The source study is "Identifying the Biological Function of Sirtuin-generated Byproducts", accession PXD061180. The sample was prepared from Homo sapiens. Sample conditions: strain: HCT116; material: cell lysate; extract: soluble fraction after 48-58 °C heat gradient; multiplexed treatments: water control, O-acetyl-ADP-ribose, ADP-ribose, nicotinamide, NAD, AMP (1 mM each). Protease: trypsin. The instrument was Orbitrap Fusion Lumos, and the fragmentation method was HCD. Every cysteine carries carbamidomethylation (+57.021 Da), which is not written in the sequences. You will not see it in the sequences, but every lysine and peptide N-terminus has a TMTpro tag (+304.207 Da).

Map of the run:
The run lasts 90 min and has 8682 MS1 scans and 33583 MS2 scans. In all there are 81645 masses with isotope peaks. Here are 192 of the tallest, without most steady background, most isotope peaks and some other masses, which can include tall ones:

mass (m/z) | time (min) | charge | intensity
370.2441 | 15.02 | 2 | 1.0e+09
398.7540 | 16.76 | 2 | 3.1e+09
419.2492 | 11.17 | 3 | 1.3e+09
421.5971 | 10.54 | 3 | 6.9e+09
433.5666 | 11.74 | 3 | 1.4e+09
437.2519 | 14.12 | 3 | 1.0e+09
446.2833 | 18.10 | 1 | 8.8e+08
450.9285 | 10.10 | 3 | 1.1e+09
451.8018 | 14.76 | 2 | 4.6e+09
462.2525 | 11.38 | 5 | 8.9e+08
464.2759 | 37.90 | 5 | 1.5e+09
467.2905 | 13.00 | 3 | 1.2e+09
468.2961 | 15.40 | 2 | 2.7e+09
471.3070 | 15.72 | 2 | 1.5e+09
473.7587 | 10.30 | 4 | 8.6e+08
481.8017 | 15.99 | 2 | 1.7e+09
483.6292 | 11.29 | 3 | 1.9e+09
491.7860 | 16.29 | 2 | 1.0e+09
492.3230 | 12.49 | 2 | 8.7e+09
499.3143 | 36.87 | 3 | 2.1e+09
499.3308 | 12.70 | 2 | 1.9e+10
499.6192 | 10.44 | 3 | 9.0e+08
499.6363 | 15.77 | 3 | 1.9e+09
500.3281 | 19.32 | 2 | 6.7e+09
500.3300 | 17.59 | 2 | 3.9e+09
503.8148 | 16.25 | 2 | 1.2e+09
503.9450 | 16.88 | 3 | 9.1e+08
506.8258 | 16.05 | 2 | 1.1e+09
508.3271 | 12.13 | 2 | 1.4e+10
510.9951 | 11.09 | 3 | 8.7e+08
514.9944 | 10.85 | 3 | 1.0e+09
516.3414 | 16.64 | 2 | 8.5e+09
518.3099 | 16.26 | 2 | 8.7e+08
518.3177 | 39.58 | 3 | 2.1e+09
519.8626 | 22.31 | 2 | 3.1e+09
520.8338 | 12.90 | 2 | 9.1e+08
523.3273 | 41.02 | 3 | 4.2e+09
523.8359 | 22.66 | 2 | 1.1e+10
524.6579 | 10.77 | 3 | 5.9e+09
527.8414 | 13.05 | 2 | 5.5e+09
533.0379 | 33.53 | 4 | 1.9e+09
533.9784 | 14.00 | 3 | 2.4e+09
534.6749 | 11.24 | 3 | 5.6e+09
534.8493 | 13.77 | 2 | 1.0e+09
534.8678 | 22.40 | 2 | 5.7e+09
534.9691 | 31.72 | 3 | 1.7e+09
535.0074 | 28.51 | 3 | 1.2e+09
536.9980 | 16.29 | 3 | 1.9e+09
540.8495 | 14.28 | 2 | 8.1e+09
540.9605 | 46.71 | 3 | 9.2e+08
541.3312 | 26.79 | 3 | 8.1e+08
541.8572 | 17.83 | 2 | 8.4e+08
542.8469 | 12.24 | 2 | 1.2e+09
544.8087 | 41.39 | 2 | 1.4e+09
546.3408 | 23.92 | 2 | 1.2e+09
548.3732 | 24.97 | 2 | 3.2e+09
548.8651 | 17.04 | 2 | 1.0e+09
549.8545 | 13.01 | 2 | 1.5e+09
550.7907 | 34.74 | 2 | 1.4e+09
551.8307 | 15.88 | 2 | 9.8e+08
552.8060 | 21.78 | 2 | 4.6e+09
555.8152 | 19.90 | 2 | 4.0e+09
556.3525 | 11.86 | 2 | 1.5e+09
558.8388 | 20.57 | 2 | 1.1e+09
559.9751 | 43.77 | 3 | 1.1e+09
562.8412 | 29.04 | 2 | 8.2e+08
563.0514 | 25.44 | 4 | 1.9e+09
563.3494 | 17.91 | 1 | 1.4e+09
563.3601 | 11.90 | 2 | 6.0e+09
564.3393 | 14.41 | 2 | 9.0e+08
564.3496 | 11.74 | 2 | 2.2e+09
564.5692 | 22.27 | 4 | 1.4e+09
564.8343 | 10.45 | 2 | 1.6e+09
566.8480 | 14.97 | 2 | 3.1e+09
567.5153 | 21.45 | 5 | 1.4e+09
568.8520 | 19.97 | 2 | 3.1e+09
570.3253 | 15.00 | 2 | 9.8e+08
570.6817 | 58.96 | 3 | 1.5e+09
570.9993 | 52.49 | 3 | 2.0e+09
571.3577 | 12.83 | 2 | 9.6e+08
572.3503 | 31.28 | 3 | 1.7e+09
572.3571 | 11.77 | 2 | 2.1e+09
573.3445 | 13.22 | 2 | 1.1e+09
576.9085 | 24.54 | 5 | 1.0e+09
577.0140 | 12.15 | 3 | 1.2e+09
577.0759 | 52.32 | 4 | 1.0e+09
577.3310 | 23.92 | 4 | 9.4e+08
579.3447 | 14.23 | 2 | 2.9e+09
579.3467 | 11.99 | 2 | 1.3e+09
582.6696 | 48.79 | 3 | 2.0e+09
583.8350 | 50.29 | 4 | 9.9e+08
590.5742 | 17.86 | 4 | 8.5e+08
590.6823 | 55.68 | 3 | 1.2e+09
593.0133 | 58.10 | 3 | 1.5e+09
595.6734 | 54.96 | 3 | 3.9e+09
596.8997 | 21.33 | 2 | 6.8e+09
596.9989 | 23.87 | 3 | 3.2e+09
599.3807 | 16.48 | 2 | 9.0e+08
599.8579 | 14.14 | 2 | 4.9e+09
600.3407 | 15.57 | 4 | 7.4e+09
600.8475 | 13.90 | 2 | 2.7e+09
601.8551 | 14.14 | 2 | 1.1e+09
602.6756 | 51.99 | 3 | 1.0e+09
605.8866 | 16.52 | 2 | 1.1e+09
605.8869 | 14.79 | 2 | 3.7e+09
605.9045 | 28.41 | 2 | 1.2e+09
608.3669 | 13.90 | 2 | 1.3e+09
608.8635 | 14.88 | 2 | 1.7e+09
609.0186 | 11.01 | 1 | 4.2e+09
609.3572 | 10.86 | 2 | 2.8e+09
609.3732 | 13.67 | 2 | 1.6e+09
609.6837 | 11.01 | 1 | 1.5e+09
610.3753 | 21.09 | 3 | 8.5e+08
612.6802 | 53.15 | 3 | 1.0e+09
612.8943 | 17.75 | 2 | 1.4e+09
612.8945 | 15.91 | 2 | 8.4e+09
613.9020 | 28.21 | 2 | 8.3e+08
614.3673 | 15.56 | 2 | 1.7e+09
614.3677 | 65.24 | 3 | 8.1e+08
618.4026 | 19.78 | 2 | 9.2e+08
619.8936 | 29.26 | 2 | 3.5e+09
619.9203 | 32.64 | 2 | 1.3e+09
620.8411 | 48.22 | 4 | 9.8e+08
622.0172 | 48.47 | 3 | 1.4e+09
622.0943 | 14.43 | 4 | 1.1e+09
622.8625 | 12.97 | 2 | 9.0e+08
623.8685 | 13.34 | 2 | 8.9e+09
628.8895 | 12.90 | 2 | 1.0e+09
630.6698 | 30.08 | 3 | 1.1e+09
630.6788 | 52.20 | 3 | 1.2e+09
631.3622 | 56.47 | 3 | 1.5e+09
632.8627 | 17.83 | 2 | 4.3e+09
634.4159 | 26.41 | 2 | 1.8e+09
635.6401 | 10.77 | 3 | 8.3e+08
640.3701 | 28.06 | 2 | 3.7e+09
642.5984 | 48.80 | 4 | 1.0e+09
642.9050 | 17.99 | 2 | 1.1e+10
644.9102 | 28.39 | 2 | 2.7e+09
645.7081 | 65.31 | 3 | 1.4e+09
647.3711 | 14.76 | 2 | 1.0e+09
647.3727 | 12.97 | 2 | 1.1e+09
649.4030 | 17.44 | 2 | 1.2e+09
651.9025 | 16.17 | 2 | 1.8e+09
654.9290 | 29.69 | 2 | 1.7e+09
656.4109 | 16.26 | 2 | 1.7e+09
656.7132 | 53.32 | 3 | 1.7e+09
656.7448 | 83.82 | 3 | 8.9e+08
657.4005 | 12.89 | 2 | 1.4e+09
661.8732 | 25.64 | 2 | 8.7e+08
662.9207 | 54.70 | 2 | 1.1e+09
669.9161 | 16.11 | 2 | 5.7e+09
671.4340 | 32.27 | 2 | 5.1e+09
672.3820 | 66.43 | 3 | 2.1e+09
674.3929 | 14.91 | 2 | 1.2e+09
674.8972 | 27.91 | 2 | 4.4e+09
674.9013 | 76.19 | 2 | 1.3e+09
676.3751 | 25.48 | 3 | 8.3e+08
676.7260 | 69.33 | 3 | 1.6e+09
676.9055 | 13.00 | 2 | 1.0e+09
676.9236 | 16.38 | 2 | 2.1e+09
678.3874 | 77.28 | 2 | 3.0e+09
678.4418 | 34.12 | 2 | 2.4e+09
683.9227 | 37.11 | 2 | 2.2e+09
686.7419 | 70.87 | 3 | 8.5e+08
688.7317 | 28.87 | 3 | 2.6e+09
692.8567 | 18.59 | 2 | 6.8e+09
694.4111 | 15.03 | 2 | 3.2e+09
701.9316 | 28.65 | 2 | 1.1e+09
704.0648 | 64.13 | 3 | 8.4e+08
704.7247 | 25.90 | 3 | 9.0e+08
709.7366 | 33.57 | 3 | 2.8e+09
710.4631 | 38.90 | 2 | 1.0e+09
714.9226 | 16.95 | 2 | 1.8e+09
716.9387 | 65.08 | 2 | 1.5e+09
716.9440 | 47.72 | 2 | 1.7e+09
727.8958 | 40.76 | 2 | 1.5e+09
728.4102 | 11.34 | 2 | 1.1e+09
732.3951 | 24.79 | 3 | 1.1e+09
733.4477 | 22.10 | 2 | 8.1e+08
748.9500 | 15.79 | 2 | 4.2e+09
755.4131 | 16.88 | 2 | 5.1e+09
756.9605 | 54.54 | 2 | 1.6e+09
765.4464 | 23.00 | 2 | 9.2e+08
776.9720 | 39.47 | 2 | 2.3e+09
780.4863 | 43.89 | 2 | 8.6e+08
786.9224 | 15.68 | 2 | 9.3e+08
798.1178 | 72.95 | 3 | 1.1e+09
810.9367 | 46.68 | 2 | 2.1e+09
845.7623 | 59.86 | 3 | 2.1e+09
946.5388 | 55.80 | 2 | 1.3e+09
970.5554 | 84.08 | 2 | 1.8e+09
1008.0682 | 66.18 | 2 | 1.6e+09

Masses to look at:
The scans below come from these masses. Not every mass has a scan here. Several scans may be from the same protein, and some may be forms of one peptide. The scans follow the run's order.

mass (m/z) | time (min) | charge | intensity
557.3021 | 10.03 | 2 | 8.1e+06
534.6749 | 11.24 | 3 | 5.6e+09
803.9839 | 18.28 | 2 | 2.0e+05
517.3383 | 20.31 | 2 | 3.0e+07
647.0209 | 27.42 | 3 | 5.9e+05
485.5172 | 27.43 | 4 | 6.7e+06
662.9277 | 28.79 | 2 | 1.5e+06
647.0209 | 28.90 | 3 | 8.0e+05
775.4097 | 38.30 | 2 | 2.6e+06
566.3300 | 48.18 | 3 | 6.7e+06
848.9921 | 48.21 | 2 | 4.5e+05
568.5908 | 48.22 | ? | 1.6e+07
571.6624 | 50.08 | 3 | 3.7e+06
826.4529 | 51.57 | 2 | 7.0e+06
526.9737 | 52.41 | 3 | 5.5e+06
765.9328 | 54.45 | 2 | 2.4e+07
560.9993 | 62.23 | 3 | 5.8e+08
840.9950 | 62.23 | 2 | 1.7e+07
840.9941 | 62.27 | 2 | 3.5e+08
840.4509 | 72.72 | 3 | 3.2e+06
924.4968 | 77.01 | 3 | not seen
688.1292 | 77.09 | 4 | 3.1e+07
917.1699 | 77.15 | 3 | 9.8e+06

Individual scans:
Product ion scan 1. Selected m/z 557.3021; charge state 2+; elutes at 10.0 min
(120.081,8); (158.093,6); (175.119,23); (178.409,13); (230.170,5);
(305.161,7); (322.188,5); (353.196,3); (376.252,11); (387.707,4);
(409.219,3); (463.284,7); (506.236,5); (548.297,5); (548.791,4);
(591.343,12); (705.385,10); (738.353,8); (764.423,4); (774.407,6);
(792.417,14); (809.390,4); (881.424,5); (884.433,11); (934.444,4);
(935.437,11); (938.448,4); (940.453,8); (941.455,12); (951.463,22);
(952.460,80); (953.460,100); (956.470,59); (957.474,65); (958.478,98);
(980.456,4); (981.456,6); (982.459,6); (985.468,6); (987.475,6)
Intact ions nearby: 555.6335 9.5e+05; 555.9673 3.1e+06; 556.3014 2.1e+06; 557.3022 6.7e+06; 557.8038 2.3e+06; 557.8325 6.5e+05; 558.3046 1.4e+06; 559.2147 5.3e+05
ID: ASQNSFR (0.99)
Protein: Fumarate hydratase, mitochondrial (FH, P07954)
Ion assignments:
- 120.08: immonium F
- 158.09: y1-NH3
- 175.12: y1
- 305.16: y2-NH3
- 322.19: y2
- 376.25: b1
- 409.22: y3
- 463.28: b2
- 506.24: y4-NH3
- 548.30: precursor-H2O 2+
- 548.79: precursor-NH3 2+
- 591.34: b3
- 705.39: b4
- 738.35: y6
- 764.42: a5
- 774.41: b5-H2O
- 792.42: b5

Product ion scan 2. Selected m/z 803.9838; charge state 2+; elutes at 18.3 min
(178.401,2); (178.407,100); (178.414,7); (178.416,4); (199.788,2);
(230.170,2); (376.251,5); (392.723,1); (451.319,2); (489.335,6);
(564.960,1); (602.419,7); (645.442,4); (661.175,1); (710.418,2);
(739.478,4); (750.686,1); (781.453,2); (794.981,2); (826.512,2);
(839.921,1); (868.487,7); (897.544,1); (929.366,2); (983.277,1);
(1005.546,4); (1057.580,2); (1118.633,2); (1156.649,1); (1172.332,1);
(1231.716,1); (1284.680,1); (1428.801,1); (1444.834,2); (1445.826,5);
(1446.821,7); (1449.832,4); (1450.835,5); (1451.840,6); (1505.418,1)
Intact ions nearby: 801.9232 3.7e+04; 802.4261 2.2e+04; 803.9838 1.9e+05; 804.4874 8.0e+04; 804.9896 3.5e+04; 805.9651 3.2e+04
ID: ALIHSACVK (0.99)
Protein: Quinone oxidoreductase (CRYZ, Q08257)
Ion assignments:
- 376.25: b1
- 451.32: y1
- 489.34: b2
- 602.42: b3
- 710.42: y3
- 739.48: b4
- 781.45: y4
- 794.98: precursor-H2O 2+
- 826.51: b5
- 868.49: y5
- 897.54: b6
- 1005.55: y6
- 1057.58: b7
- 1118.63: y7
- 1156.65: b8
- 1231.72: y8

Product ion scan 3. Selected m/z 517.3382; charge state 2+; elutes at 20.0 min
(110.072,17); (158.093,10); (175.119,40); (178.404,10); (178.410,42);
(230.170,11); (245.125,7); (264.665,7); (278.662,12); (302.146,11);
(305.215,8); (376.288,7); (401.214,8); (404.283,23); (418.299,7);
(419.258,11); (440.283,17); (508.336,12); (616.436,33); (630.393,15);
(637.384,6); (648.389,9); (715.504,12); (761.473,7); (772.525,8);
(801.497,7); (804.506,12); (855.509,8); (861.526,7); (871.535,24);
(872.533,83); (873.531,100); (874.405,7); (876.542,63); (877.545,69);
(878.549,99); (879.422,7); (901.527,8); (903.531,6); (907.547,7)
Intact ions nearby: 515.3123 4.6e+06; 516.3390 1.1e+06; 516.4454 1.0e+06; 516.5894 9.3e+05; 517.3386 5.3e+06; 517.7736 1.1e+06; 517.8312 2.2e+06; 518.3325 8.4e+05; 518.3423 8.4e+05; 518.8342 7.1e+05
ID: VIVVGSR (0.95)
Protein: Quinone oxidoreductase (CRYZ, Q08257)
Ion assignments:
- 158.09: y1-NH3
- 175.12: y1
- 245.13: y2-NH3
- 302.15: y3-NH3
- 305.22: tag ion
- 376.29: a1
- 401.21: y4-NH3
- 404.28: b1
- 508.34: precursor-H2O 2+
- 616.44: b3
- 630.39: y6
- 715.50: b4
- 772.53: b5

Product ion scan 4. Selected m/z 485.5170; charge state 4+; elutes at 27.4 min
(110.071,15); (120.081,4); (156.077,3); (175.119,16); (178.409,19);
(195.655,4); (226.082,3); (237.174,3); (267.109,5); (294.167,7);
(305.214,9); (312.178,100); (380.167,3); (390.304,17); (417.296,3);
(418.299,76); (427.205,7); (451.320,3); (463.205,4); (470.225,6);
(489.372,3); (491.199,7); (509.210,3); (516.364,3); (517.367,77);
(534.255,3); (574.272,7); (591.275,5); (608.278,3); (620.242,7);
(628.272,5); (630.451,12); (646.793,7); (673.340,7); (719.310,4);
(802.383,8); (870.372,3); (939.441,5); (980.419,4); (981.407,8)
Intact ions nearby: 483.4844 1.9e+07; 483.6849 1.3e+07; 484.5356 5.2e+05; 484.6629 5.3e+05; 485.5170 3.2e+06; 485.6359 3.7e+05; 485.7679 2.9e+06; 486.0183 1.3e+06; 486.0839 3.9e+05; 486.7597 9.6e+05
ID: IVLQNGAHEVFN(+0.98)HR (0.99)
Protein: Quinone oxidoreductase (CRYZ, Q08257)
Ion assignments:
- 110.07: immonium H
- 120.08: immonium F
- 175.12: y1
- 267.11: int. HE
- 294.17: y2-H2O
- 305.21: tag ion
- 312.18: y2
- 380.17: int. NGAH
- 390.30: a1
- 418.30: b1
- 427.21: y3
- 470.23: y7 2+
- 489.37: a2
- 517.37: b2
- 534.26: y9 2+
- 574.27: y4
- 591.28: y10 2+
- 630.45: b3
- 646.79: y11-NH3 2+
- 673.34: y5
- 802.38: y6
- 939.44: y7

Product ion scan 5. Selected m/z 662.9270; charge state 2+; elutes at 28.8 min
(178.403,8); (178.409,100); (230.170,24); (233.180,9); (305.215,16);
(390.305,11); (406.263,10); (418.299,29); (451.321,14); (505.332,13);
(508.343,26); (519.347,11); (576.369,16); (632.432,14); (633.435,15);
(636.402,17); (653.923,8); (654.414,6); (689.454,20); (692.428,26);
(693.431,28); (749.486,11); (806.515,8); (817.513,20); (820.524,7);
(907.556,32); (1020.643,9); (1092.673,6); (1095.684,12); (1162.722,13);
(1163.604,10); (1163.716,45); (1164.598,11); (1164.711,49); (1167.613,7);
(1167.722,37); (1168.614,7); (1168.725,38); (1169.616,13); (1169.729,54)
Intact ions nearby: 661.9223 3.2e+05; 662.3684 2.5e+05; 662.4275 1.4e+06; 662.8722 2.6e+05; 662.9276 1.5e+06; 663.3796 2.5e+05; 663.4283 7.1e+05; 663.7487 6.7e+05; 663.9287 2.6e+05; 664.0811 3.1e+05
ID: ISALQGK (0.99)
Protein: Zinc finger protein 638 (ZNF638, Q14966)
Ion assignments:
- 305.22: tag ion
- 390.31: a1
- 418.30: b1
- 451.32: y1
- 505.33: b2
- 508.34: y2
- 576.37: b3
- 636.40: y3
- 653.92: precursor-H2O 2+
- 654.41: precursor-NH3 2+
- 689.45: b4
- 749.49: y4
- 817.51: b5
- 820.52: y5
- 907.56: y6

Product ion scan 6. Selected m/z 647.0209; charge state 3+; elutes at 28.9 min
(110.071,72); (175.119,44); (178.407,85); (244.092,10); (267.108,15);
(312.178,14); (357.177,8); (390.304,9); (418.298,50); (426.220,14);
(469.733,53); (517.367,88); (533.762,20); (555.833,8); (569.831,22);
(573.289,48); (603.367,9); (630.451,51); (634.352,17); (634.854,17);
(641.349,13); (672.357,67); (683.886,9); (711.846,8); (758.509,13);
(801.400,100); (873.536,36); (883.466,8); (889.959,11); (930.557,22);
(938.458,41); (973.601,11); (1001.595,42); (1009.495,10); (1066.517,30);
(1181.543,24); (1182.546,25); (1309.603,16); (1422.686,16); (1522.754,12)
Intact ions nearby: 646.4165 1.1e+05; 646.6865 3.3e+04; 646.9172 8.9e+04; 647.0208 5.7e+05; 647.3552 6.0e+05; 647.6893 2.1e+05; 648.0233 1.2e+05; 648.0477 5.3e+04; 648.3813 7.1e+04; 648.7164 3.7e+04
The same neutral mass as scan 4, at another charge, but 2 min later. A modification may sit on another residue here, which would move the fragments between the two sites. Shared peaks include scan 4's b1, b2, b3, y1 and y2.
ID: IVLQN(+0.98)GAHEVFNHR (0.99)
Protein: Quinone oxidoreductase (CRYZ, Q08257)
Ion assignments:
- 110.07: immonium H
- 175.12: y1
- 244.09: int. QN(+0.98)
- 267.11: int. HE
- 312.18: y2
- 357.18: int. LQN(+0.98)
- 390.30: a1
- 418.30: b1
- 426.22: y3
- 469.73: y7 2+
- 517.37: b2
- 533.76: y9 2+
- 569.83: b8 2+
- 573.29: y4
- 630.45: b3
- 634.35: b9 2+
- 634.85: b9 2+ M+1
- 641.35: precursor-NH3 3+
- 672.36: y5
- 683.89: b10 2+
- 711.85: y12 2+
- 758.51: b4
- 801.40: y6
- 873.54: b5
- 930.56: b6
- 938.46: y7
- 973.60: a7
- 1001.60: b7
- 1009.50: y8
- 1066.52: y9
- 1181.54: y10
- 1182.55: y10 M+1
- 1309.60: y11
- 1422.69: y12

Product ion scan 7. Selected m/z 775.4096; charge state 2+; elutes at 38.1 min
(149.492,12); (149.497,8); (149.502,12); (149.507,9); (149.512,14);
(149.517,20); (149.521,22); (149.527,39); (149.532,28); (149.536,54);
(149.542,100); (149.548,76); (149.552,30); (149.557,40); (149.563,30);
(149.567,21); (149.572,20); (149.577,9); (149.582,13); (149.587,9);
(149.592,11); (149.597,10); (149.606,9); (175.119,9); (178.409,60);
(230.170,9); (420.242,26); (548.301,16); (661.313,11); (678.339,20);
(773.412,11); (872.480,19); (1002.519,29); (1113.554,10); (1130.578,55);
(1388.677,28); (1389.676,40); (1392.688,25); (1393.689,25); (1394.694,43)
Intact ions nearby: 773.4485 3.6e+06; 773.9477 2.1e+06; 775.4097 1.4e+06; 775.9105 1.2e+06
ID: DQPQVPCVFR (0.99)
Protein: Arylamine N-acetyltransferase 1 (NAT1, P18440)
Ion assignments:
- 175.12: y1
- 420.24: b1
- 548.30: b2
- 661.31: y5-NH3
- 678.34: y5
- 773.41: b4
- 872.48: b5
- 1002.52: y8
- 1113.55: y9-NH3
- 1130.58: y9

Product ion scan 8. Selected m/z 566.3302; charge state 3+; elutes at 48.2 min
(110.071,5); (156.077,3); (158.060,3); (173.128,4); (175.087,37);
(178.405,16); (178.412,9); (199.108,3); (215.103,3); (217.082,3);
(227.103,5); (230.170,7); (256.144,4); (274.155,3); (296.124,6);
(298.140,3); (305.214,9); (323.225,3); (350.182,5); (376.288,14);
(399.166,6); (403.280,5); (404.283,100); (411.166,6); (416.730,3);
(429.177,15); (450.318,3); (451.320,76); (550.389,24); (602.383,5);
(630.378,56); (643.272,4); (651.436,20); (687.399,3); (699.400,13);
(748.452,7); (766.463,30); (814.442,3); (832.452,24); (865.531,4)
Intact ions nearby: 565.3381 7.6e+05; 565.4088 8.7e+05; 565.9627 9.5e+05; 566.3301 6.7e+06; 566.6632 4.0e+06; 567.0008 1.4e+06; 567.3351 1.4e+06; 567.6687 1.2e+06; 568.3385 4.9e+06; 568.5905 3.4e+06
ID: VPEW(+15.99)VDTVK (0.90)
Protein: Small ribosomal subunit protein eS19 (RPS19, P39019)
Ion assignments:
- 199.11: int. PE-CO
- 215.10: int. VD
- 217.08: int. DT
- 227.10: int. PE
- 305.21: tag ion
- 376.29: a1
- 404.28: b1
- 411.17: int. PEW(+15.99)-H2O
- 429.18: int. PEW(+15.99)
- 451.32: y1
- 550.39: y2
- 602.38: a3
- 630.38: b3
- 643.27: int. PEW(+15.99)VD
- 651.44: y3
- 748.45: y4-H2O
- 766.46: y4
- 814.44: b4-H2O
- 832.45: b4
- 865.53: y5

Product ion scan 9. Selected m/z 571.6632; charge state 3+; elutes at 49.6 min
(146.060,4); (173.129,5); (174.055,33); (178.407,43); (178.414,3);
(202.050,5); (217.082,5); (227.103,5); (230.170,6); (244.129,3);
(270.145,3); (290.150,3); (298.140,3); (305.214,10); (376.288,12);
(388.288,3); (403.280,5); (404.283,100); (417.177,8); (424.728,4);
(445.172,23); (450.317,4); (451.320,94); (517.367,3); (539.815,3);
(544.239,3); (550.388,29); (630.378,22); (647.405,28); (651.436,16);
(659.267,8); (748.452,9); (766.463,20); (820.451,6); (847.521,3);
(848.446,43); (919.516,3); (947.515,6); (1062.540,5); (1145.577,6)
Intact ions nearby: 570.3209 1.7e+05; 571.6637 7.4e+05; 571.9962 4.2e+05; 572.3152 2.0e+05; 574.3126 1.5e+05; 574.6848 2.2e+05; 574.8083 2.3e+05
Against scan 8, the neutral mass is about 16.00 Da heavier. Shared peaks include that scan's b1, b3, y1, y2, y3 and y4. Moved by the same mass: that scan's b4 to 848.45.
ID: VPEW(+31.99)VDTVK (0.90)
Protein: Small ribosomal subunit protein eS19 (RPS19, P39019)
Ion assignments:
- 217.08: int. DT
- 227.10: int. PE
- 305.21: tag ion
- 376.29: a1
- 404.28: b1
- 445.17: int. PEW(+31.99)
- 451.32: y1
- 544.24: int. PEW(+31.99)V
- 550.39: y2
- 630.38: b3
- 651.44: y3
- 659.27: int. PEW(+31.99)VD
- 748.45: y4-H2O
- 766.46: y4
- 820.45: a4
- 847.52: y5-H2O
- 848.45: b4
- 919.52: a5
- 947.52: b5
- 1062.54: b6
- 1145.58: b7-H2O

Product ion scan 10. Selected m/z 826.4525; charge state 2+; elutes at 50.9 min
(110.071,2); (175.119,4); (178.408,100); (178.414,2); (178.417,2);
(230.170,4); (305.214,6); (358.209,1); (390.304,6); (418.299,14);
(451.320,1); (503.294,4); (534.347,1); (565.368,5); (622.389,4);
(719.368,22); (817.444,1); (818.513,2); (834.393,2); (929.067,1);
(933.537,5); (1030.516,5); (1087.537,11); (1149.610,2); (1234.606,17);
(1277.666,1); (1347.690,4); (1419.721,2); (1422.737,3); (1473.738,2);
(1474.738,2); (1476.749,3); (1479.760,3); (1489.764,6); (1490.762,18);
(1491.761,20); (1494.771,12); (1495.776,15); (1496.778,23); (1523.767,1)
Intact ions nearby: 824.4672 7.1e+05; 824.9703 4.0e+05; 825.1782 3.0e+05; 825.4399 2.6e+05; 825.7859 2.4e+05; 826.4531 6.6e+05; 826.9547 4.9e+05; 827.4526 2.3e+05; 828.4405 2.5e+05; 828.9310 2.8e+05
ID: LFGPVDSEQLSR (0.99)
Protein: Cyclin-dependent kinase inhibitor 1 (CDKN1A, P38936)
Ion assignments:
- 175.12: y1
- 305.21: tag ion
- 358.21: y3-NH3
- 390.30: a1
- 418.30: b1
- 503.29: y4
- 565.37: b2
- 622.39: b3
- 719.37: y6
- 817.44: precursor-H2O 2+
- 818.51: b5
- 834.39: y7
- 933.54: b6
- 1030.52: y9
- 1087.54: y10
- 1149.61: b8
- 1234.61: y11
- 1277.67: b9

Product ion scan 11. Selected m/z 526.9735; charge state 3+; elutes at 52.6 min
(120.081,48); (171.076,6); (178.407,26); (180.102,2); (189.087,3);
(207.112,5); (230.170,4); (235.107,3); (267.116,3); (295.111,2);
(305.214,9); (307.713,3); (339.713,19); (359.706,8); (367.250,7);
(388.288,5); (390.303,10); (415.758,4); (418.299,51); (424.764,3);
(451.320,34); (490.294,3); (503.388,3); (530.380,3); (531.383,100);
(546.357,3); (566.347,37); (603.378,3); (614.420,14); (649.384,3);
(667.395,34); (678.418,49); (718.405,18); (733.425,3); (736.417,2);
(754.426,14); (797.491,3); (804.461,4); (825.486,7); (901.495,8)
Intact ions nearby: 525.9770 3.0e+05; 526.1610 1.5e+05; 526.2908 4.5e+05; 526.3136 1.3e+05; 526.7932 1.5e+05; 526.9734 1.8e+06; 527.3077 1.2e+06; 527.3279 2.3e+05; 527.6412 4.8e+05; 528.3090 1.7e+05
ID: IIM(+15.99)FSTDK (0.99)
Protein: Eukaryotic translation initiation factor 3 subunit I (EIF3I, Q13347)
Ion assignments:
- 120.08: immonium F
- 171.08: int. ST-H2O
- 189.09: int. ST
- 207.11: int. FS-CO
- 235.11: int. FS
- 267.12: int. M(+15.99)F-CO
- 295.11: int. M(+15.99)F
- 305.21: tag ion
- 390.30: a1
- 418.30: b1
- 451.32: y1
- 503.39: a2
- 531.38: b2
- 566.35: y2
- 614.42: b3-CH4SO
- 649.38: y3-H2O
- 667.40: y3
- 678.42: b3
- 736.42: y4-H2O
- 754.43: y4
- 797.49: a4
- 825.49: b4
- 901.50: y5

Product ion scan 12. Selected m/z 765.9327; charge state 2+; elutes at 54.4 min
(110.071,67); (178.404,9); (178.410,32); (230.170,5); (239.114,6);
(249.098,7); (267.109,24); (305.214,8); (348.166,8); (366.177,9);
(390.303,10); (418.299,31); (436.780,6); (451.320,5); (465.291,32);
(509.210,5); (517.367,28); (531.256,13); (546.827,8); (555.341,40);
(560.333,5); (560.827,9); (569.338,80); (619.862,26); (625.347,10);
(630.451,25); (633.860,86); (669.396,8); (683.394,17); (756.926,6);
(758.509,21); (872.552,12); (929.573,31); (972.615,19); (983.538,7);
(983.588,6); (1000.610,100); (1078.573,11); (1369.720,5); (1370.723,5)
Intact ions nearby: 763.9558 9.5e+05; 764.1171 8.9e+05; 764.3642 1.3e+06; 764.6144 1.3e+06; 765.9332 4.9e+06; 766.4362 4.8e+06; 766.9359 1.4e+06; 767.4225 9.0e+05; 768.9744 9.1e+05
Against scan 4, this peptide measures about 408.19 Da lighter. Recurring here: that scan's b1, b2 and b3. Moved by the same mass: that scan's y7 to 531.26 (y4 here).
ID: IVLQNGAHEVF (0.99)
Protein: Quinone oxidoreductase (CRYZ, Q08257)
Ion assignments:
- 110.07: immonium H
- 239.11: int. HE-CO
- 249.10: int. HE-H2O
- 267.11: int. HE
- 305.21: tag ion
- 348.17: int. HEV-H2O
- 366.18: int. HEV
- 390.30: a1
- 418.30: b1
- 517.37: b2
- 531.26: y4
- 560.33: b8-H2O 2+
- 560.83: b8-NH3 2+
- 569.34: b8 2+
- 625.35: b9-NH3 2+
- 630.45: b3
- 633.86: b9 2+
- 683.39: b10 2+
- 756.93: precursor-H2O 2+
- 758.51: b4
- 872.55: b5
- 929.57: b6
- 972.62: a7
- 983.59: b7-NH3
- 1000.61: b7

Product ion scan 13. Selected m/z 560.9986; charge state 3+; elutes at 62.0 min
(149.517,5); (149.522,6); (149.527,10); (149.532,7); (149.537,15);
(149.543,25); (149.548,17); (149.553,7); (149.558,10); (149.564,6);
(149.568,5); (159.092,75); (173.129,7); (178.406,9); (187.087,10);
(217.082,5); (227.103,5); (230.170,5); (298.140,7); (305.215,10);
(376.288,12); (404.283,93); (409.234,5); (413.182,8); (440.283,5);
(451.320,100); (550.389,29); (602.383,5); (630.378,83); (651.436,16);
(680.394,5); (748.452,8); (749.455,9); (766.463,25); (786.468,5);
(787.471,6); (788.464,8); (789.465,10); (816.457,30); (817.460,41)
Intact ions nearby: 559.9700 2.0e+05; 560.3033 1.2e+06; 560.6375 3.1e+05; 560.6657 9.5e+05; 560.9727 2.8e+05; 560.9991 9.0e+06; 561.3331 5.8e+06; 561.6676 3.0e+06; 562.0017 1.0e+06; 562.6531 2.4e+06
Compared with scan 8, this peptide measures about 15.99 Da lighter. Shared peaks include that scan's b1, b3, y1, y2, y3 and y4. Moved by the same mass: scan 8's b4 to 816.46.
ID: VPEWVDTVK (0.99)
Protein: Small ribosomal subunit protein eS19 (RPS19, P39019)
Ion assignments:
- 159.09: immonium W
- 217.08: int. DT
- 227.10: int. PE
- 305.22: tag ion
- 376.29: a1
- 404.28: b1
- 413.18: int. PEW
- 451.32: y1
- 550.39: y2
- 602.38: a3
- 630.38: b3
- 651.44: y3
- 748.45: y4-H2O
- 766.46: y4
- 788.46: a4
- 816.46: b4

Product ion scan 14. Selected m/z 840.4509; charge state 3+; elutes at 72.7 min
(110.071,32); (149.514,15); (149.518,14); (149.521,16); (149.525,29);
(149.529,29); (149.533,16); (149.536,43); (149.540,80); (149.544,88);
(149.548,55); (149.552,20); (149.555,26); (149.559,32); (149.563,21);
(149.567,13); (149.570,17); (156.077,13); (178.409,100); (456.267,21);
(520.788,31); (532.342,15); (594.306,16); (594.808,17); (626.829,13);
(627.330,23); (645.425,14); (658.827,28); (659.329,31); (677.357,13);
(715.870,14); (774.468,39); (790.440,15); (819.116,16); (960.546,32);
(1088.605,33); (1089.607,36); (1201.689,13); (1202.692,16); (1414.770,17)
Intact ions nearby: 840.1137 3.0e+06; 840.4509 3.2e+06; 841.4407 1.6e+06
ID: QVLEHEM(+15.99)EIQGLLQSVSTR with an M+2 precursor (0.99)
Protein: Myomegalin (PDE4DIP, Q5VU43)
Ion assignments:
- 110.07: immonium H
- 456.27: b5 2+
- 520.79: b6 2+
- 532.34: b2
- 594.31: b7 2+
- 594.81: b7 2+ M+1
- 645.43: b3
- 658.83: b8 2+
- 659.33: b8 2+ M+1
- 677.36: y6
- 774.47: b4
- 790.44: y7
- 960.55: y9
- 1088.61: y10
- 1089.61: y10 M+1
- 1201.69: y11
- 1202.69: y11 M+1

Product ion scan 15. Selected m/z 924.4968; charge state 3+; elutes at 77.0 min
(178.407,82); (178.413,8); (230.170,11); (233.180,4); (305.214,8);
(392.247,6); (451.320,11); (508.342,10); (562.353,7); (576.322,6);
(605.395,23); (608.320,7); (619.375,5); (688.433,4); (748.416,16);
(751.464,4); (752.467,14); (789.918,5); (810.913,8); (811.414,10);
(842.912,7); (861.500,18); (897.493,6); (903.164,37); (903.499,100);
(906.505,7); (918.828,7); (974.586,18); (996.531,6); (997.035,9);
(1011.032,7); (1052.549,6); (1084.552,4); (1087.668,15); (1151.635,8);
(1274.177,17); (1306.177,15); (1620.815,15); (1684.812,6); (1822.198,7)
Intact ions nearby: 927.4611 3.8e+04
ID: SGLGELILPENEPGSSIM(+15.99)PGK with a sodium ion in place of a proton (+21.982 Da) (unlocalised) (0.70); else SGLGELILPENEP(+15.99)GSSIMPGK with a sodium ion in place of a proton (+21.982 Da); the site is not settled (0.20)
Too few site-determining ions to place the modification firmly.
Protein: Fumarate hydratase, mitochondrial (FH, P07954)
Ion assignments, assuming the first:
- 305.21: tag ion
- 392.25: b1
- 451.32: y1
- 508.34: y2
- 562.35: b3
- 605.40: y3
- 619.38: b4
- 688.43: y4-CH4SO
- 748.42: b5
- 810.91: y13-CH4SO 2+
- 811.41: y13-CH4SO 2+ M+1
- 842.91: y13 2+
- 861.50: b6
- 903.16: precursor-CH4SO 3+
- 903.50: precursor-CH4SO 3+ M+1
- 918.83: precursor-NH3 3+
- 974.59: b7
- 1087.67: b8
- 1620.82: y13-CH4SO
- 1684.81: y13

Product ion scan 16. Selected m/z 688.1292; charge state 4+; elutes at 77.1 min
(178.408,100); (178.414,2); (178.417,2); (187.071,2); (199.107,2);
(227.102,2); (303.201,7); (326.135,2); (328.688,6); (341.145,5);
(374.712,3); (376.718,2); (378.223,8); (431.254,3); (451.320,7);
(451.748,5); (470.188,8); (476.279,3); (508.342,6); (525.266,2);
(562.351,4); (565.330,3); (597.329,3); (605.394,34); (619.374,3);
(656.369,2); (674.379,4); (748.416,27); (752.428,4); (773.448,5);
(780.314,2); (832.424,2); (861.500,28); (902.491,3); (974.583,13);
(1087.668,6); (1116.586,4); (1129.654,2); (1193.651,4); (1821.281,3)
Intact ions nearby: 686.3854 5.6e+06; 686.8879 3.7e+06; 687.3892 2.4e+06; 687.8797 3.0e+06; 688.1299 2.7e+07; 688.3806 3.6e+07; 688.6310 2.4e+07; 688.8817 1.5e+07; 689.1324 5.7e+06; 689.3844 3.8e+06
ID: SGLGELILPENEPGSSIM(+15.99)PGK (0.99)
Protein: Fumarate hydratase, mitochondrial (FH, P07954)
Ion assignments:
- 187.07: int. GE
- 199.11: int. PE-CO
- 227.10: int. PE
- 303.20: y3 2+
- 341.15: int. PEN
- 376.72: y4 2+
- 431.25: b2-H2O
- 451.32: y1
- 470.19: int. PENE
- 508.34: y2
- 562.35: b3
- 565.33: y9-CH4SO 2+
- 597.33: y9 2+
- 605.39: y3
- 619.37: b4
- 748.42: b5
- 752.43: y4
- 861.50: b6
- 974.58: b7
- 1087.67: b8
- 1129.65: y9-CH4SO
- 1193.65: y9

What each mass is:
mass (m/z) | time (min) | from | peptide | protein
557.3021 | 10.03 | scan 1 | ASQNSFR | FH
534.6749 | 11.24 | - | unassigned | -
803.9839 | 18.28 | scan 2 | ALIHSACVK | CRYZ
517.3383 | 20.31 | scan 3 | VIVVGSR | CRYZ
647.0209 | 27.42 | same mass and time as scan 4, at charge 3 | IVLQNGAHEVFN(+0.98)HR | CRYZ
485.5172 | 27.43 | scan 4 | IVLQNGAHEVFN(+0.98)HR | CRYZ
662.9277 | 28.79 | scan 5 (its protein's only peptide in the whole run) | ISALQGK | ZNF638 (rests on one peptide)
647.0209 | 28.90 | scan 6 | IVLQN(+0.98)GAHEVFNHR | CRYZ
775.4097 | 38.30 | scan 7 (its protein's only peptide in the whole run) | DQPQVPCVFR | NAT1 (rests on one peptide)
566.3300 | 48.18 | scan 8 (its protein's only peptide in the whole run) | VPEW(+15.99)VDTVK | RPS19 (rests on one peptide)
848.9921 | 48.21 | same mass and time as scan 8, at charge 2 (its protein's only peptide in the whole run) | VPEW(+15.99)VDTVK | RPS19 (rests on one peptide)
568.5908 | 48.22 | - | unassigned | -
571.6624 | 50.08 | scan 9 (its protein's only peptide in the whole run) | VPEW(+31.99)VDTVK | RPS19 (rests on one peptide)
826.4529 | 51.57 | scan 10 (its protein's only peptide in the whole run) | LFGPVDSEQLSR | CDKN1A (rests on one peptide)
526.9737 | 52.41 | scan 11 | IIM(+15.99)FSTDK | EIF3I
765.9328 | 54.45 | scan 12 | IVLQNGAHEVF | CRYZ
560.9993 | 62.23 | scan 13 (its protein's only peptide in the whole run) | VPEWVDTVK | RPS19 (rests on one peptide)
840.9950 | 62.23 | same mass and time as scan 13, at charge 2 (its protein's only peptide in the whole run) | VPEWVDTVK | RPS19 (rests on one peptide)
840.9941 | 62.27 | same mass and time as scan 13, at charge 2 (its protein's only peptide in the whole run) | VPEWVDTVK | RPS19 (rests on one peptide)
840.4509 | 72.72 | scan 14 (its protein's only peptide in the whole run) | QVLEHEM(+15.99)EIQGLLQSVSTR with an M+2 precursor | PDE4DIP (rests on one peptide)
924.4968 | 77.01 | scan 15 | SGLGELILPENEPGSSIM(+15.99)PGK, carrying a sodium ion in place of a proton (+21.982 Da) at an undetermined site (site uncertain) | FH
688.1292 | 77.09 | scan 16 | SGLGELILPENEPGSSIM(+15.99)PGK | FH
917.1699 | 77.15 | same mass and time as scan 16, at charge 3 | SGLGELILPENEPGSSIM(+15.99)PGK | FH

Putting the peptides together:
- Scans 1, 15 and 16: 2 peptides of Fumarate hydratase, mitochondrial (FH, P07954). These scans cover residues 45-51 and 351-371 of its 510 residues.
- Scans 2, 3, 4, 6 and 12: 4 peptides of Quinone oxidoreductase (CRYZ, Q08257). These scans cover residues 139-147, 188-201 and 243-249 of its 329 residues.